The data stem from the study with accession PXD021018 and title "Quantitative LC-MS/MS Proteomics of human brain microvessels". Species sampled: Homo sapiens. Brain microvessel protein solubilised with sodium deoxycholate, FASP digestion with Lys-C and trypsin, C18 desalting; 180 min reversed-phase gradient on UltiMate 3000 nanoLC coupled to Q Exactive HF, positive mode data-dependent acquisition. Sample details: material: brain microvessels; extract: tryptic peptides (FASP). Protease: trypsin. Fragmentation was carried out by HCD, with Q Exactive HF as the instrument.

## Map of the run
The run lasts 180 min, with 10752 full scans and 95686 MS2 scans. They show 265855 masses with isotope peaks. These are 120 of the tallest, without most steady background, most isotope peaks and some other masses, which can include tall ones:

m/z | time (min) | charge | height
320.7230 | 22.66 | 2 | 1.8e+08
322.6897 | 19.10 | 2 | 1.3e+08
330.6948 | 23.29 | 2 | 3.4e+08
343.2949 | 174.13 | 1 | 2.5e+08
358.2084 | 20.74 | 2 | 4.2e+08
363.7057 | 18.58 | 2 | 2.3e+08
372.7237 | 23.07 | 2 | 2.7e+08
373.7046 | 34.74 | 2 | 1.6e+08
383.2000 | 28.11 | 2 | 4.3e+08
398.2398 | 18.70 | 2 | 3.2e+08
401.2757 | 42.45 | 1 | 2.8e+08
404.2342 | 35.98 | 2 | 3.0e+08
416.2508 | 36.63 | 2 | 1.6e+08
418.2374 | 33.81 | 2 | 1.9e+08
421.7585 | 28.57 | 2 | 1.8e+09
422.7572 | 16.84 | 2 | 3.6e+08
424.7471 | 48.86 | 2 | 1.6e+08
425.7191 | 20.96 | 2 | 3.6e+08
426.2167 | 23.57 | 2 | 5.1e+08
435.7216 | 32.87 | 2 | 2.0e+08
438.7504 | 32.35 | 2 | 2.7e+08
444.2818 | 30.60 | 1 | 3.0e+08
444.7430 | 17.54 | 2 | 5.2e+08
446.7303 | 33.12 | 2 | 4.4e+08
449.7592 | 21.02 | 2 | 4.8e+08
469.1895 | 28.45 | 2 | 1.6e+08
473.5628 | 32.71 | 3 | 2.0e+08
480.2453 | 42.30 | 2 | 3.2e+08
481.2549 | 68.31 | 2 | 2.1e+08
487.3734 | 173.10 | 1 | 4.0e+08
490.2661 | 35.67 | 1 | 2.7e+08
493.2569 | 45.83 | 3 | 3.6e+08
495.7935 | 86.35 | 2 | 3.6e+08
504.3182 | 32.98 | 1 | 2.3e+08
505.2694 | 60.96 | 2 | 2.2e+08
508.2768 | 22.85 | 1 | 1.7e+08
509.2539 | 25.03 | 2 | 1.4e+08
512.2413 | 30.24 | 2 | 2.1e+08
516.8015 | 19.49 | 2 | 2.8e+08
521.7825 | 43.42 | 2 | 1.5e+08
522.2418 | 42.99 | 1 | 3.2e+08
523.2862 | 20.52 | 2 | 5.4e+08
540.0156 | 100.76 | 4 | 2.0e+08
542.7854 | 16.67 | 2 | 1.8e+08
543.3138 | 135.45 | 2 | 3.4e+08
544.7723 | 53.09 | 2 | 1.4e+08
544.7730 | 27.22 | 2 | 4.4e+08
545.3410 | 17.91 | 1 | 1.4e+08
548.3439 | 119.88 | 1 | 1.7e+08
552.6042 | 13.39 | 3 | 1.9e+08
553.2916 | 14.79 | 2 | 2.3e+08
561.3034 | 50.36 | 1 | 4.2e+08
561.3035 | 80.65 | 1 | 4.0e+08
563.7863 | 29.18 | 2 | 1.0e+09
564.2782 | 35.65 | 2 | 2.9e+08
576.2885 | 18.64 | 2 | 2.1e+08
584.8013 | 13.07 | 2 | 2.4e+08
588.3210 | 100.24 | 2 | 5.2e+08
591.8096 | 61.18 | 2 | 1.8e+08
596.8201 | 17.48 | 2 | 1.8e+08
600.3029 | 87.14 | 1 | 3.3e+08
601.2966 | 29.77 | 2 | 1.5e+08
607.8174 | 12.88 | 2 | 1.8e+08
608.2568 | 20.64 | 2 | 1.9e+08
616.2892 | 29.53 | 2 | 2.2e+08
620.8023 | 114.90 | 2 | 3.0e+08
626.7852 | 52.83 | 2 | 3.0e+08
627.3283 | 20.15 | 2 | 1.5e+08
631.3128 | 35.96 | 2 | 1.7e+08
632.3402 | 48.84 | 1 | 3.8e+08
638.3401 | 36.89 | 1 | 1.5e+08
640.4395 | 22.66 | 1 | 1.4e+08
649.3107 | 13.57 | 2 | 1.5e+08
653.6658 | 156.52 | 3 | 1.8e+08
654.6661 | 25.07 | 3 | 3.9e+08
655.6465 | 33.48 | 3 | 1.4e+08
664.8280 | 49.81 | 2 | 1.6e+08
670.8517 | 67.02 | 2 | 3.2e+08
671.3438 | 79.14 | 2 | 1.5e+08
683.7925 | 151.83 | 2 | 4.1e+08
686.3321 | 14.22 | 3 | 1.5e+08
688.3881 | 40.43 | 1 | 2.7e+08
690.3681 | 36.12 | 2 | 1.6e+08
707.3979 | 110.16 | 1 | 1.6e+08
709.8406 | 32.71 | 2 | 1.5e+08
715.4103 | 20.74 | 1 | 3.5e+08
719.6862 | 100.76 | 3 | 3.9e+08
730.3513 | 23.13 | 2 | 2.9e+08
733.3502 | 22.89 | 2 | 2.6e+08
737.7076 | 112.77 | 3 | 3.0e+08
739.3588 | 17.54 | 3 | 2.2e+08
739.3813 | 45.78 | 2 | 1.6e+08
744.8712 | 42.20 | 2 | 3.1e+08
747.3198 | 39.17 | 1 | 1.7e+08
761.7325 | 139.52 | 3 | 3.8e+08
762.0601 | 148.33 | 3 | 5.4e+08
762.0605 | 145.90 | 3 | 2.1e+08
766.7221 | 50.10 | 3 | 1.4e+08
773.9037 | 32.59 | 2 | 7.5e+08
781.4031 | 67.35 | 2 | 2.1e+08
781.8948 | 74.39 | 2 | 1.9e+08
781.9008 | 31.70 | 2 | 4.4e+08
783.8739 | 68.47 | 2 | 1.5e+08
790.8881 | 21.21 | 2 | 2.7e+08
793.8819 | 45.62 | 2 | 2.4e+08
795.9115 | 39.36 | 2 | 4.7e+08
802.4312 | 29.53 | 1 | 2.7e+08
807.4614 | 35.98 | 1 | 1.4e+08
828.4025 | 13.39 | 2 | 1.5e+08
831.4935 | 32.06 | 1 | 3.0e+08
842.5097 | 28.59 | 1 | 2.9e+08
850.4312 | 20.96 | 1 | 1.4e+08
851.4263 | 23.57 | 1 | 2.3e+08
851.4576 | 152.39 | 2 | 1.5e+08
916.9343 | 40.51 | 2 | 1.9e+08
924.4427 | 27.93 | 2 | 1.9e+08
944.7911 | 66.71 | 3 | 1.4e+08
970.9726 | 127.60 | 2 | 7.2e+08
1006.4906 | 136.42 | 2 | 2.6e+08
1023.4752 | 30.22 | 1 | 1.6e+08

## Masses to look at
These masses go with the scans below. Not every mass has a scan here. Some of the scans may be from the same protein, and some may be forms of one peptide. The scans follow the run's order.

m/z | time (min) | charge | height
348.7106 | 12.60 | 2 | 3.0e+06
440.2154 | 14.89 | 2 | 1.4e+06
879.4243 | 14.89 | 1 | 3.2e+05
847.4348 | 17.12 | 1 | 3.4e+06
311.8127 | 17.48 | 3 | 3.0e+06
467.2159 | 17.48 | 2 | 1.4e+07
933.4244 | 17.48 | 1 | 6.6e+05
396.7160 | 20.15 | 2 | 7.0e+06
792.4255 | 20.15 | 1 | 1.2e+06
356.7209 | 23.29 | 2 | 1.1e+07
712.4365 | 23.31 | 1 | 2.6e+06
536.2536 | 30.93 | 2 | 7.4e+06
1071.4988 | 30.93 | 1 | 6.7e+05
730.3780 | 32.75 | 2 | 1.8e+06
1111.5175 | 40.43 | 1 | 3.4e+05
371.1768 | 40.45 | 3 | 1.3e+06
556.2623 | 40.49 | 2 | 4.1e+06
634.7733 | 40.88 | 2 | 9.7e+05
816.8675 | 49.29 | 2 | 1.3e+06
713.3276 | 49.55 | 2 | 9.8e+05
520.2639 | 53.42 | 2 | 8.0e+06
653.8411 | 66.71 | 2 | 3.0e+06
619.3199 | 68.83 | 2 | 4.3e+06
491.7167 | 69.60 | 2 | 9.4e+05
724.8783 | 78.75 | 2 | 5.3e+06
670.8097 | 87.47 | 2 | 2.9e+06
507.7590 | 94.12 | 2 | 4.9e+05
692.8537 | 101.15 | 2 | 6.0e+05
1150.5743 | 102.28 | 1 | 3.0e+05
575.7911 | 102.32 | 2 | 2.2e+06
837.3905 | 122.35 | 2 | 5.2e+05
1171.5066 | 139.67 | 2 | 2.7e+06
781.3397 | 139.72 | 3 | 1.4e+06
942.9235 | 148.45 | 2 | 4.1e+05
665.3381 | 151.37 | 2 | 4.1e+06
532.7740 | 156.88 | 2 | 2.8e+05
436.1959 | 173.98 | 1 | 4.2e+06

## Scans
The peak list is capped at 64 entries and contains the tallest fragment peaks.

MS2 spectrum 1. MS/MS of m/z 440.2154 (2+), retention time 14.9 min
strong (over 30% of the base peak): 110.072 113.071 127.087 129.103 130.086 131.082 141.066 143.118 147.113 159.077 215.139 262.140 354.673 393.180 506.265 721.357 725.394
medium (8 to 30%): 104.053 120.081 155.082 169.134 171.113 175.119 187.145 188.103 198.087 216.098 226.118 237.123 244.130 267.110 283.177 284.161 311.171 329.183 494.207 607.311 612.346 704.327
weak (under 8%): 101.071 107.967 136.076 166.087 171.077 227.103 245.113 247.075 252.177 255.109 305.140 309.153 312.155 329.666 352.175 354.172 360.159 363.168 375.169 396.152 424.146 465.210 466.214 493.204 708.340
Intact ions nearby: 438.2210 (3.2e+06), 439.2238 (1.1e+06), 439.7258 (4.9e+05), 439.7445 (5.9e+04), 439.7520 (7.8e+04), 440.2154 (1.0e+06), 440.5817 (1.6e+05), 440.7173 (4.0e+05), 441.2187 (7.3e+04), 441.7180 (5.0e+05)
Peak labels: 104.053 is imm(M); 129.103 is y1-H2O; 130.086 is y1-NH3; 131.082 is a2; 141.066 is b2-H2O; 147.113 is y1; 159.077 is b2; 187.145 is TI-CO internal; 188.103 is TN-CO internal; 198.087 is TN-H2O internal; 215.139 is TI internal; 216.098 is TN internal; 244.130 is y2-H2O; 245.113 is y2-NH3; 247.075 is MD internal; 255.109 is b3-H2O; 262.140 is y2; 311.171 is NTI-H2O internal; 329.183 is NTI internal; 352.175 is y6-H2O++; 360.159 is IMD internal; 375.169 is y3-H2O; 393.180 is y3; 506.265 is y4; 607.311 is y5; 704.327 is y6-NH3; 721.357 is y6
Best hit: GTNTIMDK (firm, 99%)
From: Heterogeneous nuclear ribonucleoprotein U (HNRNPU, Q00839)

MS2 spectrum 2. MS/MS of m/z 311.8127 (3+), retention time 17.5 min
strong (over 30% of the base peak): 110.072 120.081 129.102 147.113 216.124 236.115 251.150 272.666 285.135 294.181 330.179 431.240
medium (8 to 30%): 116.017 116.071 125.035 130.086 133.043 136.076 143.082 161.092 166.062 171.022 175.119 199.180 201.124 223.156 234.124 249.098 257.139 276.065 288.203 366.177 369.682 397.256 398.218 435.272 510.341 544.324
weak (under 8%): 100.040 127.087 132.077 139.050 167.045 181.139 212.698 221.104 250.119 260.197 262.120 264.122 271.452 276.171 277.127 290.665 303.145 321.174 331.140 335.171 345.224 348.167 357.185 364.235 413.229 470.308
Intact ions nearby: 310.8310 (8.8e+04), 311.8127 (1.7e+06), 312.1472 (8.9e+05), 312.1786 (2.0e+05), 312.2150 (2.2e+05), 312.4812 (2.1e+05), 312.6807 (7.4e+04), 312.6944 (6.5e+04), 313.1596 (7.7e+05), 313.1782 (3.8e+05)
Peak labels: 110.072 is imm(H); 120.081 is imm(F); 129.102 is y1-H2O; 130.086 is y1-NH3; 133.043 is imm(C(cam)); 147.113 is y1; 216.124 is y3++; 223.156 is LH-CO internal; 251.150 is LH internal; 257.139 is HF-CO internal; 272.666 is y4++; 276.065 is C[+57.0215]D internal; 276.171 is y2-H2O; 285.135 is HF internal; 294.181 is y2; 321.174 is y5-H2O++; 330.179 is y5++; 366.177 is DLH internal; 398.218 is LHF internal; 413.229 is y3-H2O; 431.240 is y3; 544.324 is y4
Best hit: NC[+57.0215]DLHFK (firm, 99%)
From: Heterogeneous nuclear ribonucleoprotein U (HNRNPU, Q00839) (or a close relative)

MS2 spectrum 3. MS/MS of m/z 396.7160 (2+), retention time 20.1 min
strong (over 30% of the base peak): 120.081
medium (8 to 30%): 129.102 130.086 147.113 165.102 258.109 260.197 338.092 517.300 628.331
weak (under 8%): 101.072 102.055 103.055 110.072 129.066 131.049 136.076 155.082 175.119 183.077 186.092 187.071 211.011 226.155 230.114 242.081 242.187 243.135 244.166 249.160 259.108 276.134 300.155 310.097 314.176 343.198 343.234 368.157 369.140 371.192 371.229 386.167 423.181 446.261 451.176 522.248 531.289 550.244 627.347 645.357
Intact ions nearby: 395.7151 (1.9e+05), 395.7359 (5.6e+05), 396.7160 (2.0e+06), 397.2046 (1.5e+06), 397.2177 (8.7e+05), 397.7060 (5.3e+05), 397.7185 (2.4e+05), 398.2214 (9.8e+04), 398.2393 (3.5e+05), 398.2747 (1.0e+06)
Peak labels: 101.072 is imm(Q); 102.055 is imm(E); 120.081 is imm(F); 129.066 is AG internal; 129.102 is y1-H2O; 130.086 is y1-NH3; 147.113 is y1; 187.071 is GE internal; 242.187 is y2-H2O; 243.135 is EL internal; 258.109 is AGE internal; 259.108 is b2-NH3; 260.197 is y2; 276.134 is b2; 300.155 is GEL internal; 314.176 is y6-H2O++; 371.192 is AGEL internal; 371.229 is y3-H2O; 386.167 is QAGE internal; 446.261 is y4; 517.300 is y5; 627.347 is y6-H2O; 628.331 is y6-NH3; 645.357 is y6
Best hit: FQAGELK (firm, 99%)
From: Annexin A5 (ANXA5, P08758)

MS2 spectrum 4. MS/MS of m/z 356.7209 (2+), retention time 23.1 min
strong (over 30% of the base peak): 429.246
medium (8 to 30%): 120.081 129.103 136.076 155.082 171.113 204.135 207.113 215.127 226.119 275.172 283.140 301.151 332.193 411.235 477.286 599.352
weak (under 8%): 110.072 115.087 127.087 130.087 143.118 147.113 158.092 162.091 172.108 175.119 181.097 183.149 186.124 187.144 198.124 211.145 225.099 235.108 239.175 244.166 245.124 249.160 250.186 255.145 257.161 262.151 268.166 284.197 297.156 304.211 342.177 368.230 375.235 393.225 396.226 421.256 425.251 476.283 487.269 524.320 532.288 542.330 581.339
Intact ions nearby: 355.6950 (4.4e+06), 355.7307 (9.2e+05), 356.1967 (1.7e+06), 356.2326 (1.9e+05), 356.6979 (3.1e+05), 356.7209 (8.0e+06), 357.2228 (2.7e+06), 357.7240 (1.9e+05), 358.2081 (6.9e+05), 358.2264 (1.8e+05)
Peak labels: 127.087 is PG-CO internal; 129.103 is y1-H2O; 130.087 is y1-NH3; 143.118 is a2; 147.113 is y1; 155.082 is PG internal; 171.113 is b2; 183.149 is LP-CO internal; 186.124 is y2-H2O; 204.135 is y2; 211.145 is LP internal; 215.127 is y5++; 226.119 is PGA internal; 257.161 is y3-H2O; 268.166 is GLP internal; 275.172 is y3; 283.140 is PGAG internal; 284.197 is b3; 332.193 is y4; 429.246 is y5; 542.330 is y6; 599.352 is y7
Best hit: IGLPGAGK (firm, 98%)
From: Heterogeneous nuclear ribonucleoprotein U (HNRNPU, Q00839) (or a close relative)

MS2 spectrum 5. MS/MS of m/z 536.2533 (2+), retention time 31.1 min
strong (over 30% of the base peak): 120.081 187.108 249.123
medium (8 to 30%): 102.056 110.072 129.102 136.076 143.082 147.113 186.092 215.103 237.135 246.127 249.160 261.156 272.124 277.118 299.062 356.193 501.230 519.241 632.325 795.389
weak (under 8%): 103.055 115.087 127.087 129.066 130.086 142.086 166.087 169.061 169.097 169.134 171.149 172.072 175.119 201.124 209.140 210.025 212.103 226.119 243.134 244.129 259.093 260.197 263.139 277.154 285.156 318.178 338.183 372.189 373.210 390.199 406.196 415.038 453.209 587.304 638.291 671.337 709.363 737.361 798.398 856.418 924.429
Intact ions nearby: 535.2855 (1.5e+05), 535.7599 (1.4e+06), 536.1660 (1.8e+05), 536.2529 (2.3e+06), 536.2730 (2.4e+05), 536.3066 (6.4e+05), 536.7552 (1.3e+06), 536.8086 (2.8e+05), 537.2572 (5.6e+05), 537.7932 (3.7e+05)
Peak labels: 102.056 is imm(E); 120.081 is imm(F); 129.102 is y1-H2O; 130.086 is y1-NH3; 136.076 is imm(Y); 147.113 is y1; 243.134 is IE internal; 244.129 is y2-NH3; 249.123 is a2; 249.160 is YI-CO internal; 259.093 is EE internal; 261.156 is y2; 277.118 is b2; 277.154 is YI internal; 372.189 is y3-H2O; 390.199 is y3; 406.196 is EYI internal; 501.230 is y4-H2O; 519.241 is y4; 632.325 is y5; 795.389 is y6; 924.429 is y7
Best hit: FEYIEENK (firm, 99%)
From: Heterogeneous nuclear ribonucleoprotein U (HNRNPU, Q00839)

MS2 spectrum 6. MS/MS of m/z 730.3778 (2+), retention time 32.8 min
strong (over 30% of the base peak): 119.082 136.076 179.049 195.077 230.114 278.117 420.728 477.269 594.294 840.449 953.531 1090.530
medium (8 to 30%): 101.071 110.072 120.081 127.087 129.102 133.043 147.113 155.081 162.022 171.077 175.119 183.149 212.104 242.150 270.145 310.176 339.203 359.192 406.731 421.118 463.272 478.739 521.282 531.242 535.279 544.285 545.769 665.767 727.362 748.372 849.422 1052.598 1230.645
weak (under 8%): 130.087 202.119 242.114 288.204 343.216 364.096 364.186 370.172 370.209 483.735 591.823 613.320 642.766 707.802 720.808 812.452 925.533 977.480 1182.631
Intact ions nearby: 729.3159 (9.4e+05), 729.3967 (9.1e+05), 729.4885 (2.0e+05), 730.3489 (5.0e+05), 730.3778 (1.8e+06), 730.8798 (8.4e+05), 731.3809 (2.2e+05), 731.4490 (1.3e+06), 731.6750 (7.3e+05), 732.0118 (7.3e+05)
Peak labels: 101.071 is imm(Q); 110.072 is imm(H); 133.043 is imm(C(cam)); 179.049 is y1; 202.119 is a2; 212.104 is b2-H2O; 230.114 is b2; 278.117 is y2; 339.203 is QPL internal; 478.739 is b8++; 535.279 is b9++; 591.823 is b10++; 613.320 is PLQHH internal; 727.362 is PLQHHN internal; 1182.631 is b10; 1230.645 is y10
Best hit: TQPLQHHNLLVC[+57.0215] (fair, 65%)
From: HLA class II histocompatibility antigen, DRB1 beta chain (HLA-DRB1, P01911) (or a close relative), if the peptide is right

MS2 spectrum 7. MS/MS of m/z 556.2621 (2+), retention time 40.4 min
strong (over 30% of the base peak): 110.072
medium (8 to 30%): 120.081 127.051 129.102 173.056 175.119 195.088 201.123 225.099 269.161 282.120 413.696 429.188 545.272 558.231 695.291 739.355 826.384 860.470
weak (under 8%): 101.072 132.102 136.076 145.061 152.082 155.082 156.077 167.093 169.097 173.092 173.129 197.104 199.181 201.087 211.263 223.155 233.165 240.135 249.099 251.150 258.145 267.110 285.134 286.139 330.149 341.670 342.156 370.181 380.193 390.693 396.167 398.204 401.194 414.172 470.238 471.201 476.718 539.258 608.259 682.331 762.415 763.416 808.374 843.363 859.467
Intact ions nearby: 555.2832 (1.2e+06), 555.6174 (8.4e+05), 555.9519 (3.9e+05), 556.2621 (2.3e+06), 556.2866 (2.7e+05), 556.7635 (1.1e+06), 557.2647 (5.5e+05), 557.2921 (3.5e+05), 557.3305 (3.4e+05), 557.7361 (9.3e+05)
Peak labels: 110.072 is imm(H); 120.081 is imm(F); 132.102 is y1; 145.061 is a2; 167.093 is GH-CO internal; 173.056 is b2; 173.129 is LS-CO internal; 195.088 is GH internal; 201.123 is LS internal; 249.099 is EH-H2O internal; 251.150 is y2-H2O; 258.145 is a3; 267.110 is EH internal; 269.161 is y2; 282.120 is SGH internal; 285.134 is HF internal; 286.139 is b3; 341.670 is y5++; 342.156 is GHF internal; 370.181 is y6++; 380.193 is y3-H2O; 398.204 is y3; 413.696 is y7++; 429.188 is SGHF internal; 470.238 is y8++; 471.201 is GHFE internal; 545.272 is y4; 682.331 is y5; 739.355 is y6; 808.374 is y7-H2O; 826.384 is y7; 843.363 is b8
Best hit: GDLSGHFEHL (firm, 99%)
From: Annexin A3 (ANXA3, P12429)

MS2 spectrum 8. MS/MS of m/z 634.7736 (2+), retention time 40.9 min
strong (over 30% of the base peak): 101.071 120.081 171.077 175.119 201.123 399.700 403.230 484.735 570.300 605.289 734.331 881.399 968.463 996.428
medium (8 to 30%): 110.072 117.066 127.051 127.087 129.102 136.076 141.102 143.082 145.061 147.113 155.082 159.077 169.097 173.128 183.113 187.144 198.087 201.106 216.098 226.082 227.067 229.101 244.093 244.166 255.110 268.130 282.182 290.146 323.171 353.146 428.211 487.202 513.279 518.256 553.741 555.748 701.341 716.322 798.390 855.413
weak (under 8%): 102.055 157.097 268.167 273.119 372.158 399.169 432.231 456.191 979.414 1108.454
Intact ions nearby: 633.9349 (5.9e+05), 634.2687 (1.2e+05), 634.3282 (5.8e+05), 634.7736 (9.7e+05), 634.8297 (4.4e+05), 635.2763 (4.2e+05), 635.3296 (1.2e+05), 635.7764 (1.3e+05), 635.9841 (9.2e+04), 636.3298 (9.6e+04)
Peak labels: 101.071 is imm(Q); 102.055 is imm(E); 117.066 is a2; 120.081 is imm(F); 127.051 is b2-H2O; 145.061 is b2; 175.119 is y1; 255.110 is b3-H2O; 273.119 is b3; 290.146 is y2; 403.230 is y3; 518.256 is y4; 553.741 is y9-H2O++; 605.289 is y5; 716.322 is y6-H2O; 734.331 is y6; 881.399 is y7; 996.428 is y8
Best hit: GSQDFESDLDR (firm, 99%)
From: DNA repair protein RAD50 (RAD50, Q92878)

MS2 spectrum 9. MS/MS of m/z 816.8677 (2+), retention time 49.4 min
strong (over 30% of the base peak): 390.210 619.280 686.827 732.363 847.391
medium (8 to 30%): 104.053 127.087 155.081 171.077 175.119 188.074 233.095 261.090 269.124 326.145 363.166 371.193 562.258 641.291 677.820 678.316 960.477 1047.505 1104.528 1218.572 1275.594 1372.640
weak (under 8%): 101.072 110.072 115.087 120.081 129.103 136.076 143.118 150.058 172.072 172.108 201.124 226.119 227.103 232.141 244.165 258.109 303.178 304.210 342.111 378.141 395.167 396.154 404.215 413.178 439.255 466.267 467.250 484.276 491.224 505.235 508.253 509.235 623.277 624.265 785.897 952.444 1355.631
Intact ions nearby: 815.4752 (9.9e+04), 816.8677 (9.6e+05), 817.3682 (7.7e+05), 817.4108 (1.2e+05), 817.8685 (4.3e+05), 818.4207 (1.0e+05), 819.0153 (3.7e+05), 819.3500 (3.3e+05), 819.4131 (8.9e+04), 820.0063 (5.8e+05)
Peak labels: 104.053 is imm(M); 127.087 is PG-CO internal; 155.081 is PG internal; 172.072 is GN internal; 175.119 is y1; 201.124 is SL internal; 227.103 is EP internal; 232.141 is y2; 233.095 is a2; 261.090 is b2; 269.124 is PGN internal; 303.178 is y3; 326.145 is PGNG internal; 390.210 is y4; 413.178 is PGNGS internal; 505.235 is y5; 562.258 is y6; 619.280 is y7; 677.820 is y15-H2O++; 678.316 is y15-NH3++; 686.827 is y15++; 732.363 is y8; 847.391 is y9; 960.477 is y10; 1047.505 is y11; 1104.528 is y12; 1218.572 is y13; 1275.594 is y14; 1355.631 is y15-NH3; 1372.640 is y15
Best hit: MEPGNGSLDLGGDSAGR (firm, 99%)
From: Heterogeneous nuclear ribonucleoprotein U (HNRNPU, Q00839)

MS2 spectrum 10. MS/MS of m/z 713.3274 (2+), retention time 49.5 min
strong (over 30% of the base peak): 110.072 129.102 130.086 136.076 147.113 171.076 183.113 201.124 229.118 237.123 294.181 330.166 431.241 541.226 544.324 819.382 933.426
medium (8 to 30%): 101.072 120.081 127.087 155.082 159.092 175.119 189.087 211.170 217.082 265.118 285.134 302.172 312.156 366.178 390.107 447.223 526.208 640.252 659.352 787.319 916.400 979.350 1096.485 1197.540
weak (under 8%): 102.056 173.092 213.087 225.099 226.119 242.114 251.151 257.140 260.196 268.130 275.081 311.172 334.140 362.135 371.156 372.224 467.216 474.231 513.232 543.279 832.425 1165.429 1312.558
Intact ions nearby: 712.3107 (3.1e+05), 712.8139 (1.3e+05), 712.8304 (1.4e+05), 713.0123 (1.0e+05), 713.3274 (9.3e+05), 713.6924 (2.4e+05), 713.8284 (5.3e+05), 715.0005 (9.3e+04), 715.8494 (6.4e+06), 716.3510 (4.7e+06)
Relative to scan 2, this peptide measures about 492.22 Da heavier. The peaks in common include scan 2's y1, y2, y3 and y4.
Peak labels: 110.072 is imm(H); 120.081 is imm(F); 129.102 is y1-H2O; 130.086 is y1-NH3; 136.076 is imm(Y); 147.113 is y1; 189.087 is DT-CO internal; 201.124 is a2; 217.082 is DT internal; 229.118 is b2; 237.123 is TY-CO internal; 251.151 is LH internal; 257.140 is HF-CO internal; 265.118 is TY internal; 275.081 is NC[+57.0215] internal; 285.134 is HF internal; 294.181 is y2; 302.172 is a3; 312.156 is b3-H2O; 330.166 is b3; 366.178 is DLH internal; 390.107 is NC[+57.0215]D internal; 431.241 is y3; 467.216 is y7++; 526.208 is C[+57.0215]DLH internal; 544.324 is y4; 659.352 is y5; 819.382 is y6; 916.400 is y7-NH3; 933.426 is y7; 1096.485 is y8; 1197.540 is y9; 1312.558 is y10
Best hit: LDTYNC[+57.0215]DLHFK (fair, 75%); alternatively IDTYNC[+57.0215]DLHFK (speculative, 25%)
Leucine and isoleucine cannot be told apart here.
From: Heterogeneous nuclear ribonucleoprotein U (HNRNPU, Q00839) (or a close relative)

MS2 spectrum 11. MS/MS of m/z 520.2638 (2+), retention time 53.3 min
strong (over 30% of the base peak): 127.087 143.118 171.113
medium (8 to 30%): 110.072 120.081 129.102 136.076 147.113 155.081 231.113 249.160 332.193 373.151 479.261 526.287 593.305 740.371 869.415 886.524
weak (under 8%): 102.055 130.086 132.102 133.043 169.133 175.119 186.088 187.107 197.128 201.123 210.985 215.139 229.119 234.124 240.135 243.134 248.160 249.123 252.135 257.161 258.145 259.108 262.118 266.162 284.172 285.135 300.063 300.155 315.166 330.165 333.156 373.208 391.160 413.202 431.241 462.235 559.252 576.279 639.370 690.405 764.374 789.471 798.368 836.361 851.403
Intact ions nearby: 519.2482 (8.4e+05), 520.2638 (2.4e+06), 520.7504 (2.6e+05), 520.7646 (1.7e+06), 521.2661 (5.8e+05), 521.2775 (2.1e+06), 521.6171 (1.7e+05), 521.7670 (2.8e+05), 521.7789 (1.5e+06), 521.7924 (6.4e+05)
Peak labels: 102.055 is imm(E); 120.081 is imm(F); 129.102 is y1-H2O; 130.086 is y1-NH3; 143.118 is a2; 147.113 is y1; 171.113 is b2; 186.088 is GQ internal; 201.123 is VE-CO internal; 229.119 is VE internal; 234.124 is FN-CO internal; 240.135 is y4++; 257.161 is y2-H2O; 258.145 is y2-NH3; 262.118 is FN internal; 300.155 is b3; 315.166 is y3-NH3; 332.193 is y3; 333.156 is FGQ internal; 373.151 is EFN-H2O internal; 391.160 is EFN internal; 462.235 is y4-NH3; 479.261 is y4; 576.279 is y5-NH3; 593.305 is y5; 740.371 is y6; 851.403 is y7-H2O; 869.415 is y7
Best hit: AVEFNFGQK (firm, 99%)
From: Heterogeneous nuclear ribonucleoprotein U (HNRNPU, Q00839)

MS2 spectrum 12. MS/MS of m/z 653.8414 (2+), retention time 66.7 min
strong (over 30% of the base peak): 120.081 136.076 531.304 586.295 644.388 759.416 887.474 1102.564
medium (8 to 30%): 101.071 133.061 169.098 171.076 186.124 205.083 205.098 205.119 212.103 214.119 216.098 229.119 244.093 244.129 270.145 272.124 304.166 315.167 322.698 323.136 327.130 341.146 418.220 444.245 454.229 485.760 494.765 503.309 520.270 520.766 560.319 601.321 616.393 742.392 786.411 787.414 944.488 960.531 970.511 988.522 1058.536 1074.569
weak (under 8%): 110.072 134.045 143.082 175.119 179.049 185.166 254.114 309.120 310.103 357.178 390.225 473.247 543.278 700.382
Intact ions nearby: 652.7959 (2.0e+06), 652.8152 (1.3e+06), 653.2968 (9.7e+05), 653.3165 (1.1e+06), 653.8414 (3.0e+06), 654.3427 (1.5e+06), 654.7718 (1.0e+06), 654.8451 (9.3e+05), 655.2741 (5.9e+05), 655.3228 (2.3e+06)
Peak labels: 101.071 is imm(Q); 120.081 is imm(F); 186.124 is NV-CO internal; 205.119 is y2; 214.119 is NV internal; 216.098 is TN internal; 229.119 is LD internal; 244.093 is DQ internal; 315.167 is TNV internal; 322.698 is b5++; 357.178 is LDQ internal; 390.225 is a3; 418.220 is b3; 444.245 is b7++; 485.760 is b8-H2O++; 494.765 is b8++; 503.309 is a4; 531.304 is b4; 543.278 is b9-NH3++; 601.321 is b10++; 616.393 is a5; 644.388 is b5; 742.392 is b6-NH3; 759.416 is b6; 887.474 is b7; 960.531 is a8; 970.511 is b8-H2O; 988.522 is b8; 1074.569 is a9; 1102.564 is b9
Best hit: RNFILDQTNVS (firm, 99%)
From: Heterogeneous nuclear ribonucleoprotein U (HNRNPU, Q00839)

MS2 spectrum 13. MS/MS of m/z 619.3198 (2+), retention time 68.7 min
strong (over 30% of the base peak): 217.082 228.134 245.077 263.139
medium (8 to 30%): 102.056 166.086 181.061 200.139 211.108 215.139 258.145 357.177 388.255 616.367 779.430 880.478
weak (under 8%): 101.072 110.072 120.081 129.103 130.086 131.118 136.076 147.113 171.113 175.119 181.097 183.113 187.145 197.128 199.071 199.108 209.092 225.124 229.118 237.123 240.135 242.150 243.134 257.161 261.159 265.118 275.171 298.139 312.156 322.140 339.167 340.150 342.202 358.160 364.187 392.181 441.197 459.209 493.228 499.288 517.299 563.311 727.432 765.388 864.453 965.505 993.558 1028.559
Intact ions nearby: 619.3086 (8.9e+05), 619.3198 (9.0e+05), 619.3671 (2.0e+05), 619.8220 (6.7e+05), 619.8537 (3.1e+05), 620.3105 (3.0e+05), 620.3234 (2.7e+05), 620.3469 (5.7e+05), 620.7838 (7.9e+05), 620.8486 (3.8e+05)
Peak labels: 101.072 is imm(Q); 102.056 is imm(E); 129.103 is y1-H2O; 130.086 is y1-NH3; 136.076 is imm(Y); 147.113 is y1; 217.082 is a2; 245.077 is b2; 257.161 is y2-H2O; 258.145 is y2-NH3; 275.171 is y2; 340.150 is b3-H2O; 342.202 is VEL internal; 358.160 is b3; 364.187 is TYV internal; 388.255 is y3; 392.181 is YVE internal; 441.197 is b4-H2O; 459.209 is b4; 493.228 is TYVE internal; 499.288 is y4-H2O; 517.299 is y4; 616.367 is y5; 779.430 is y6; 880.478 is y7; 993.558 is y8
Best hit: DEITYVELQK (firm, 99%)
From: Heterogeneous nuclear ribonucleoprotein U (HNRNPU, Q00839)

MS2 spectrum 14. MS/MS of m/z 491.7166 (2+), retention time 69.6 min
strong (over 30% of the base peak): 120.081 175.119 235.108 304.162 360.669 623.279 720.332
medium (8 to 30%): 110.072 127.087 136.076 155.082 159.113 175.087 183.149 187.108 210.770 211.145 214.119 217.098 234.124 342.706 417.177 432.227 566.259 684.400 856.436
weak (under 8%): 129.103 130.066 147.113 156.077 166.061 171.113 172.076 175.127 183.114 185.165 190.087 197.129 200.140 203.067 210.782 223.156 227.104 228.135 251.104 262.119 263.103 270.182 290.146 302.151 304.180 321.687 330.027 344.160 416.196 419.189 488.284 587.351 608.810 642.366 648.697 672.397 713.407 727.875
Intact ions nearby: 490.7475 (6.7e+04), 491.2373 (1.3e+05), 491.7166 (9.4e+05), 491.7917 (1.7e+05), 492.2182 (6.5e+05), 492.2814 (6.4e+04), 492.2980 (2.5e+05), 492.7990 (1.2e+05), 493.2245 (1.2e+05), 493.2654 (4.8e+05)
Peak labels: 120.081 is imm(F); 127.087 is PG-CO internal; 155.082 is PG internal; 175.119 is y1; 235.108 is a2; 263.103 is b2; 302.151 is FPG internal; 304.162 is y2; 360.669 is y6++; 417.177 is b4; 419.189 is y3; 566.259 is y4; 623.279 is y5; 720.332 is y6
Best hit: DFPGFDER (firm, 99%)
From: Annexin A5 (ANXA5, P08758)

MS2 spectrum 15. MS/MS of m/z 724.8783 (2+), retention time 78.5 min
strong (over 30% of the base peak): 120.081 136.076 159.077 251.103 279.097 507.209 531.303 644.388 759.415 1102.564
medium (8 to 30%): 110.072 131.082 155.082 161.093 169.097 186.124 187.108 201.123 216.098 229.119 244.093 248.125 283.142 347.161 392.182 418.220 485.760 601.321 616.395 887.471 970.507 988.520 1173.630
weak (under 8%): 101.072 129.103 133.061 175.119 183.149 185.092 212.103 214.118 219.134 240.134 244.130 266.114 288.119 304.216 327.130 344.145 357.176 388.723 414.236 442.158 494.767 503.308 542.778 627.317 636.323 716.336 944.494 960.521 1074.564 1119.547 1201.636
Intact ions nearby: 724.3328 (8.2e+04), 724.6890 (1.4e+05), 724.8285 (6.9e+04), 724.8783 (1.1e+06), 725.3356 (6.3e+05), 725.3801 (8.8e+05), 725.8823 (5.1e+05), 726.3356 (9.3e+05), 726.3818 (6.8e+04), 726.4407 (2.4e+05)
Relative to scan 12, this peptide measures about 142.07 Da heavier. Recurring here: that scan's b4, b5, b6, b7, b8, b8++, b9 and b10++.
Peak labels: 101.072 is imm(Q); 120.081 is imm(F); 161.093 is y2; 248.125 is y3; 357.176 is LDQ internal; 418.220 is b3; 485.760 is b8-H2O++; 494.767 is b8++; 503.308 is a4; 531.303 is b4; 542.778 is b9-H2O++; 601.321 is b10++; 616.395 is a5; 636.323 is b11-NH3++; 644.388 is b5; 759.415 is b6; 887.471 is b7; 960.521 is a8; 970.507 is b8-H2O; 988.520 is b8; 1074.564 is a9; 1102.564 is b9; 1201.636 is b10
Best hit: RNFILDQTNVSAA (firm, 99%)
From: Heterogeneous nuclear ribonucleoprotein U (HNRNPU, Q00839)

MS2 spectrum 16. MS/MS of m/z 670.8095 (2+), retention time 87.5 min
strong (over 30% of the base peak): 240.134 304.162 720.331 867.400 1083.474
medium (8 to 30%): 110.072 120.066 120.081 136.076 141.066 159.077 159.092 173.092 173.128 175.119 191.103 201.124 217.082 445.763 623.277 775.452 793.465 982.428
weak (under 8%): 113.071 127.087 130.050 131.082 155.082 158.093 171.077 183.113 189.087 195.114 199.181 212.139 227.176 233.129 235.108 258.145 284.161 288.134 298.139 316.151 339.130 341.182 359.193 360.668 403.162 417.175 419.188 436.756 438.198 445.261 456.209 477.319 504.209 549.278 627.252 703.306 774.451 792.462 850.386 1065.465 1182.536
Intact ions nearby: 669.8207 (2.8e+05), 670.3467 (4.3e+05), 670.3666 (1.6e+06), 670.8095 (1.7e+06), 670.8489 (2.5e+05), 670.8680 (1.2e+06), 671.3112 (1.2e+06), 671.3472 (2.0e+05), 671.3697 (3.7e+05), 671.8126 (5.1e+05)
Relative to scan 14, the neutral mass is about 358.19 Da heavier. Recurring here: scan 14's y1, y2, y3, y5, y6 and y6++.
Peak labels: 120.081 is imm(F); 127.087 is PG-CO internal; 131.082 is a2; 141.066 is b2-H2O; 155.082 is PG internal; 158.093 is y1-NH3; 159.077 is b2; 173.128 is TV-CO internal; 175.119 is y1; 183.113 is TV-H2O internal; 189.087 is TD-CO internal; 201.124 is TV internal; 217.082 is TD internal; 240.134 is b3-H2O; 258.145 is b3; 298.139 is VTD-H2O internal; 304.162 is y2; 316.151 is VTD internal; 341.182 is b4-H2O; 359.193 is b4; 360.668 is y6++; 417.175 is DFPG internal; 419.188 is y3; 456.209 is b5-H2O; 623.277 is y5; 703.306 is y6-NH3; 720.331 is y6; 867.400 is y7; 982.428 is y8; 1065.465 is y9-H2O; 1083.474 is y9; 1182.536 is y10
Best hit: GTVTDFPGFDER (firm, 99%)
From: Annexin A5 (ANXA5, P08758)

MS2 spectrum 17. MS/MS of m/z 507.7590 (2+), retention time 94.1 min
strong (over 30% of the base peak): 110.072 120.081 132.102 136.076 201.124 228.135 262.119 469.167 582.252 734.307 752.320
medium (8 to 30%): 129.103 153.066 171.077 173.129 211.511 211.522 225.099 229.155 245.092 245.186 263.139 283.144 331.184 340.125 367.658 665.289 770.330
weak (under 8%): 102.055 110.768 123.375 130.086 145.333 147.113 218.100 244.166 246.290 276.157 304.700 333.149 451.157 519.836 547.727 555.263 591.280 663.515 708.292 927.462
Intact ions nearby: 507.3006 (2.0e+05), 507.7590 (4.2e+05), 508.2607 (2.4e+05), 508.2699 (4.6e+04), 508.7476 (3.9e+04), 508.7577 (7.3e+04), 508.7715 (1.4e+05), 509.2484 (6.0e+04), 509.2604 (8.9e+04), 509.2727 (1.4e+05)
Peak labels: 102.055 is imm(E); 110.072 is imm(H); 132.102 is y1; 225.099 is b2; 245.186 is y2; 333.149 is b6-H2O++; 340.125 is b3; 451.157 is b4-H2O; 469.167 is b4; 582.252 is b5; 665.289 is b6-H2O; 752.320 is b7-H2O; 770.330 is b7
Best hit: HSDELTSLL (firm, 99%)
From: DNA repair protein RAD50 (RAD50, Q92878)

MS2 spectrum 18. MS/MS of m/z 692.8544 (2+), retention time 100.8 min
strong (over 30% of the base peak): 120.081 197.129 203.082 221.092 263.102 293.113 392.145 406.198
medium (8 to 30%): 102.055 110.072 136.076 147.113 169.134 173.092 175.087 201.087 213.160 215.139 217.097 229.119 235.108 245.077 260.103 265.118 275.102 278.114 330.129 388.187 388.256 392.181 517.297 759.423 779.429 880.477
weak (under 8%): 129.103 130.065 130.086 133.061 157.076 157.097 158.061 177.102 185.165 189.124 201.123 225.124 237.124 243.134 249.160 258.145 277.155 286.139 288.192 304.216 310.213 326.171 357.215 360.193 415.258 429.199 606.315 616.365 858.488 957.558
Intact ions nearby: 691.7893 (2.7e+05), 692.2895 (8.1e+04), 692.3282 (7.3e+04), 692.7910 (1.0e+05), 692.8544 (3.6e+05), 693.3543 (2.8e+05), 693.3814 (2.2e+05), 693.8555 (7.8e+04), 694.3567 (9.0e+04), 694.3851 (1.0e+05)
Compared with scan 13, the neutral mass is about 147.07 Da heavier. Recurring here: that scan's y1, y3, y4, y5, y6 and y7. Shifted by that mass: scan 13's b2 to 392.145 (b3 here).
Peak labels: 102.055 is imm(E); 120.081 is imm(F); 129.103 is y1-H2O; 130.086 is y1-NH3; 136.076 is imm(Y); 147.113 is y1; 235.108 is a2; 258.145 is y2-NH3; 263.102 is b2; 388.256 is y3; 392.145 is b3; 392.181 is YVE internal; 517.297 is y4; 616.365 is y5; 779.429 is y6; 880.477 is y7
Best hit: FDEITYVELQK (firm, 99%)
From: Heterogeneous nuclear ribonucleoprotein U (HNRNPU, Q00839)

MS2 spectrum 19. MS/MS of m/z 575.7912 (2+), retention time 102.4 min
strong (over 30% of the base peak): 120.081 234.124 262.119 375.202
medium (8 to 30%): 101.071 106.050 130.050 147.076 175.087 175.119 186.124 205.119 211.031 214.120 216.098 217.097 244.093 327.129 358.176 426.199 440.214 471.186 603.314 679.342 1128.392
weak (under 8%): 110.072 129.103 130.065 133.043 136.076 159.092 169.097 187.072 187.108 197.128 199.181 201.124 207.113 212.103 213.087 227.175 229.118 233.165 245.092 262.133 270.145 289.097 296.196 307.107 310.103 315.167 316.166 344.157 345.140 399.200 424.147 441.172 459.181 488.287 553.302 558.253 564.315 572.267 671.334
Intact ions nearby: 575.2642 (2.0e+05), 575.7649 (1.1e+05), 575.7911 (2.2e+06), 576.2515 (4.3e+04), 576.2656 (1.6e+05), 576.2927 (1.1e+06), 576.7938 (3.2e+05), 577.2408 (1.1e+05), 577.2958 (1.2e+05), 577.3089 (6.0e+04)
Against scan 12, this peptide measures about 156.10 Da lighter. Recurring here: scan 12's y2. Shifted by that mass: that scan's b3 to 262.119 (b2 here), b4 to 375.202 (b3 here), b5 to 488.287 (b4 here), b6 to 603.314 (b5 here).
Peak labels: 101.071 is imm(Q); 106.050 is y1; 120.081 is imm(F); 186.124 is NV-CO internal; 187.108 is y2-H2O; 199.181 is IL-CO internal; 201.124 is LD-CO internal; 205.119 is y2; 214.120 is NV internal; 216.098 is TN internal; 227.175 is IL internal; 229.118 is LD internal; 234.124 is a2; 244.093 is DQ internal; 245.092 is b2-NH3; 262.119 is b2; 315.167 is TNV internal; 327.129 is DQT-H2O internal; 344.157 is QTN internal; 345.140 is DQT internal; 358.176 is b3-NH3; 375.202 is b3; 459.181 is DQTN internal; 488.287 is b4; 603.314 is b5
Best hit: NFILDQTNVS (firm, 99%)
From: Heterogeneous nuclear ribonucleoprotein U (HNRNPU, Q00839)

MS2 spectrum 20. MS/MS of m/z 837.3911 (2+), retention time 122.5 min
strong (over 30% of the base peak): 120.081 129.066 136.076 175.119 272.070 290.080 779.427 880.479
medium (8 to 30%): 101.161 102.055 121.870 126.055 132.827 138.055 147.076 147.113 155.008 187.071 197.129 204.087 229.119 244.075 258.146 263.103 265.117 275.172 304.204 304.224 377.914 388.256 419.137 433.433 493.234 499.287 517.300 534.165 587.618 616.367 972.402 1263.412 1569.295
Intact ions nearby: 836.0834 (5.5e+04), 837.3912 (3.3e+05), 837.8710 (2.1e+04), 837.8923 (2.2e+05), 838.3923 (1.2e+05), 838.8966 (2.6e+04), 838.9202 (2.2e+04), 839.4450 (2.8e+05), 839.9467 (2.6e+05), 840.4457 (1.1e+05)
Compared with scan 18, the neutral mass is about 289.07 Da heavier. The peaks in common include that scan's y1, y3, y4, y5, y6 and y7.
Peak labels: 102.055 is a1; 120.081 is imm(F); 136.076 is imm(Y); 147.113 is y1; 229.119 is VE internal; 258.146 is y2-NH3; 263.103 is FD internal; 265.117 is TY internal; 272.070 is b2-H2O; 275.172 is y2; 290.080 is b2; 388.256 is y3; 419.137 is b3-H2O; 499.287 is y4-H2O; 517.300 is y4; 534.165 is b4-H2O; 616.367 is y5; 779.427 is y6; 880.479 is y7
Best hit: EC[+57.0215]FDEITYVELQK (firm, 99%)
From: Heterogeneous nuclear ribonucleoprotein U (HNRNPU, Q00839)

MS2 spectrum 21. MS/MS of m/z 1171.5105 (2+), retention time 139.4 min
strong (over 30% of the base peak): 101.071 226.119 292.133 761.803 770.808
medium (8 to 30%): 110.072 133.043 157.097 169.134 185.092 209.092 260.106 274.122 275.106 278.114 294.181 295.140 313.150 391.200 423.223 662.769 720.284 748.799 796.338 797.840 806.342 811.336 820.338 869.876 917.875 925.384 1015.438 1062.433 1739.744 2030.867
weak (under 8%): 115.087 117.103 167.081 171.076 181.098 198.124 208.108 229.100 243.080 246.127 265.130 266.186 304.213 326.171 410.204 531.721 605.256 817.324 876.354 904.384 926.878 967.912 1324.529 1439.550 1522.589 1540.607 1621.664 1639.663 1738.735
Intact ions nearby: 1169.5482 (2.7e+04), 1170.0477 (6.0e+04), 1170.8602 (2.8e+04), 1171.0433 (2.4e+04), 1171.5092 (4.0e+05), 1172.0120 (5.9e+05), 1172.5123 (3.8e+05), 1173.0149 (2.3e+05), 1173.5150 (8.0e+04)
Peak labels: 101.071 is imm(Q); 110.072 is imm(H); 133.043 is imm(C(cam)); 157.097 is a2; 167.081 is b2-H2O; 185.092 is b2; 274.122 is y2-H2O; 292.133 is y2; 294.181 is PPV internal; 295.140 is b3-H2O; 313.150 is b3; 326.171 is PVE internal; 391.200 is y3; 410.204 is b4; 423.223 is PPVE internal; 876.354 is b15++; 917.875 is b16-H2O++; 926.878 is b16++; 1015.438 is y17++
Best hit: SPQPPVEEEDEHFDDTVVC[+57.0215]L (good, 90%)
From: Heterogeneous nuclear ribonucleoprotein U (HNRNPU, Q00839)

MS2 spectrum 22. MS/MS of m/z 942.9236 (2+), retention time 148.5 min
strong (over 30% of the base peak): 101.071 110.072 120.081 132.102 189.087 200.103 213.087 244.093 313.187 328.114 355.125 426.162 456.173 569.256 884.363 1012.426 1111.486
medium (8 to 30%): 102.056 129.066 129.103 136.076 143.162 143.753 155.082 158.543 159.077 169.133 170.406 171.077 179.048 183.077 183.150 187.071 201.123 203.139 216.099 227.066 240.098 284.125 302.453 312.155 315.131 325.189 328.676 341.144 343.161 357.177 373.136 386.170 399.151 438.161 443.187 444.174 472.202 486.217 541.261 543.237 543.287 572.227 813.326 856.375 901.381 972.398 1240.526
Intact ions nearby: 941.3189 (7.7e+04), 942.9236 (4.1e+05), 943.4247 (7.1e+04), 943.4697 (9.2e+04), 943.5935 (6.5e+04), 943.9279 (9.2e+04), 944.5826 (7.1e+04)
Peak labels: 101.071 is imm(Q); 102.056 is imm(E); 132.102 is y1; 203.139 is y2; 213.087 is b2; 244.093 is DAG internal; 284.125 is PDA internal; 313.187 is y3-H2O; 315.131 is QDA internal; 328.114 is b3; 341.144 is PDAG internal; 355.125 is EQD-H2O internal; 357.177 is QVE internal; 373.136 is EQD internal; 386.170 is DAQA internal; 399.151 is b4; 438.161 is b5-H2O; 443.187 is QDAQ internal; 444.174 is DEAQ internal; 456.173 is b5; 472.202 is VEQD internal; 541.261 is a6; 569.256 is b6; 813.326 is b8; 884.363 is b9; 1012.426 is b10; 1111.486 is b11; 1240.526 is b12
Best hit: DPDAGIDEAQVEQDAQAL (firm, 99%)
From: Annexin A5 (ANXA5, P08758)

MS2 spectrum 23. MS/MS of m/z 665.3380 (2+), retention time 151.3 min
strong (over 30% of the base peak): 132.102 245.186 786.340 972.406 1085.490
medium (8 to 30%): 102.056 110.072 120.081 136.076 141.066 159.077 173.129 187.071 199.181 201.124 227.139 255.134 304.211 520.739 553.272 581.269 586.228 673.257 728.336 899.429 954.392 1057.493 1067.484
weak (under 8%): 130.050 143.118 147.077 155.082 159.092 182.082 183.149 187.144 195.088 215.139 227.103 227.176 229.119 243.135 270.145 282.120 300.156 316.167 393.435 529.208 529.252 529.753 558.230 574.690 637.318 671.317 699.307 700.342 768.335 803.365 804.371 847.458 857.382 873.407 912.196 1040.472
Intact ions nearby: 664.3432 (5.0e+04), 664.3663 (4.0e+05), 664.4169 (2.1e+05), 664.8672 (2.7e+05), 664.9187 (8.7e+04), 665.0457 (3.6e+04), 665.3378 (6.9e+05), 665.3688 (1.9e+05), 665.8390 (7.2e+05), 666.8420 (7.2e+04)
Peak labels: 102.056 is imm(E); 110.072 is imm(H); 120.081 is imm(F); 132.102 is y1; 159.077 is a2; 173.129 is LS-CO internal; 187.071 is b2; 195.088 is GH internal; 201.124 is LS internal; 215.139 is EL-CO internal; 227.176 is y2-H2O; 229.119 is DL internal; 243.135 is EL internal; 245.186 is y2; 282.120 is SGH internal; 300.156 is b3; 529.208 is HFED internal; 553.272 is a6; 581.269 is b6; 700.342 is a7; 728.336 is b7; 857.382 is b8; 954.392 is b9-H2O; 972.406 is b9; 1057.493 is a10; 1067.484 is b10-H2O; 1085.490 is b10
Best hit: GELSGHFEDLLL (firm, 99%)
From: Annexin A3 (ANXA3, P12429)

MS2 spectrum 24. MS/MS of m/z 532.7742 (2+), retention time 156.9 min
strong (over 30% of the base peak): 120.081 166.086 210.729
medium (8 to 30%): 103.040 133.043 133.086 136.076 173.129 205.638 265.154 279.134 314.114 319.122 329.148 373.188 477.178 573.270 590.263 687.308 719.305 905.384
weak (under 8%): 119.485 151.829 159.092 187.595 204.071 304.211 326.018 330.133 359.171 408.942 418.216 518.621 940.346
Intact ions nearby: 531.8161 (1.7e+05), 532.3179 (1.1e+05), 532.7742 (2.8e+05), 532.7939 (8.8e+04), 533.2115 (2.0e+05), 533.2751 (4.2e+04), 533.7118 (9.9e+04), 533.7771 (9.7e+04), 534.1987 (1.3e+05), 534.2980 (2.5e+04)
Peak labels: 120.081 is imm(F); 166.086 is y1; 265.154 is y2; 329.148 is QEA internal; 359.171 is b3; 373.188 is PFQ internal; 573.270 is PFQEA internal; 687.308 is b6
Best hit: NPFQEAIVF (firm, 98%)
From: Sec1 family domain-containing protein 1 (SCFD1, Q8WVM8)

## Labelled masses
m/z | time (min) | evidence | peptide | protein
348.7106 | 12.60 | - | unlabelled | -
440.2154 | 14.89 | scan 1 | GTNTIMDK | HNRNPU
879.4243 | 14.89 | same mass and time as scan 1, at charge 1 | GTNTIMDK | HNRNPU
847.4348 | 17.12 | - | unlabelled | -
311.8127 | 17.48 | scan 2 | NC[+57.0215]DLHFK | HNRNPU (or a close relative)
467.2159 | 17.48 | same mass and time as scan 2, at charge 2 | NC[+57.0215]DLHFK | HNRNPU (or a close relative)
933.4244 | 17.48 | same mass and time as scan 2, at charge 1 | NC[+57.0215]DLHFK | HNRNPU (or a close relative)
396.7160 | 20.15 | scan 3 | FQAGELK | ANXA5
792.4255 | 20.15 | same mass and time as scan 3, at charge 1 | FQAGELK | ANXA5
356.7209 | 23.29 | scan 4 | IGLPGAGK | HNRNPU (or a close relative)
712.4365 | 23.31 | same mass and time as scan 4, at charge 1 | IGLPGAGK | HNRNPU (or a close relative)
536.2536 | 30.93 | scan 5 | FEYIEENK | HNRNPU
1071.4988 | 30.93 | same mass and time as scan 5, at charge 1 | FEYIEENK | HNRNPU
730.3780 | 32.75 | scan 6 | TQPLQHHNLLVC[+57.0215] (uncertain) | HLA-DRB1 (or a close relative), if the peptide is right
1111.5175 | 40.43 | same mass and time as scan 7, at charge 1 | GDLSGHFEHL | ANXA3
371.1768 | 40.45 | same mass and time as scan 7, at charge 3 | GDLSGHFEHL | ANXA3
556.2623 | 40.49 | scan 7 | GDLSGHFEHL | ANXA3
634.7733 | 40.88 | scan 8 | GSQDFESDLDR | RAD50
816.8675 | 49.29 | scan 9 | MEPGNGSLDLGGDSAGR | HNRNPU
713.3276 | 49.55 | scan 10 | LDTYNC[+57.0215]DLHFK (I or L uncertain) | HNRNPU (or a close relative)
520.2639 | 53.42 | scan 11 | AVEFNFGQK | HNRNPU
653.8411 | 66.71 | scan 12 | RNFILDQTNVS | HNRNPU
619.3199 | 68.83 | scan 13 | DEITYVELQK | HNRNPU
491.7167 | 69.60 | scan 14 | DFPGFDER | ANXA5
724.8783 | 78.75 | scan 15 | RNFILDQTNVSAA | HNRNPU
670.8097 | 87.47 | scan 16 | GTVTDFPGFDER | ANXA5
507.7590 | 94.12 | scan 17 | HSDELTSLL | RAD50
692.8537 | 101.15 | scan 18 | FDEITYVELQK | HNRNPU
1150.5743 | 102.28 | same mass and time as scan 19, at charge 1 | NFILDQTNVS | HNRNPU
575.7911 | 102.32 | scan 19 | NFILDQTNVS | HNRNPU
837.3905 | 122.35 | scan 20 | EC[+57.0215]FDEITYVELQK | HNRNPU
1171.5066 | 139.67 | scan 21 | SPQPPVEEEDEHFDDTVVC[+57.0215]L | HNRNPU
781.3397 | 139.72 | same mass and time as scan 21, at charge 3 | SPQPPVEEEDEHFDDTVVC[+57.0215]L | HNRNPU
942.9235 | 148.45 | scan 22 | DPDAGIDEAQVEQDAQAL | ANXA5
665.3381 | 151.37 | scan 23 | GELSGHFEDLLL | ANXA3
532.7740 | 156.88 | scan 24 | NPFQEAIVF | SCFD1
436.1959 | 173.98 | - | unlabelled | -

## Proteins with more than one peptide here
- Scans 1, 2, 4, 5, 9, 10, 11, 12, 13, 15, 18, 19, 20 and 21: 14 peptides of Heterogeneous nuclear ribonucleoprotein U (HNRNPU, Q00839). These scans cover residues 53-69, 258-265, 271-300, 454-462, 503-510, 529-536, 575-587 and 647-659 of its 825 residues. 3 of the peptides could also come from a close relative.
- Scans 3, 14, 16 and 22: 4 peptides of Annexin A5 (ANXA5, P08758). These scans cover residues 7-18 and 162-186 of its 320 residues.
- Scans 7 and 23: 2 peptides of Annexin A3 (ANXA3, P12429). These scans cover residues 74-83 and 230-241 of its 323 residues.
- Scans 8 and 17: 2 peptides of DNA repair protein RAD50 (RAD50, Q92878). These scans cover residues 559-567 and 634-644 of its 1312 residues.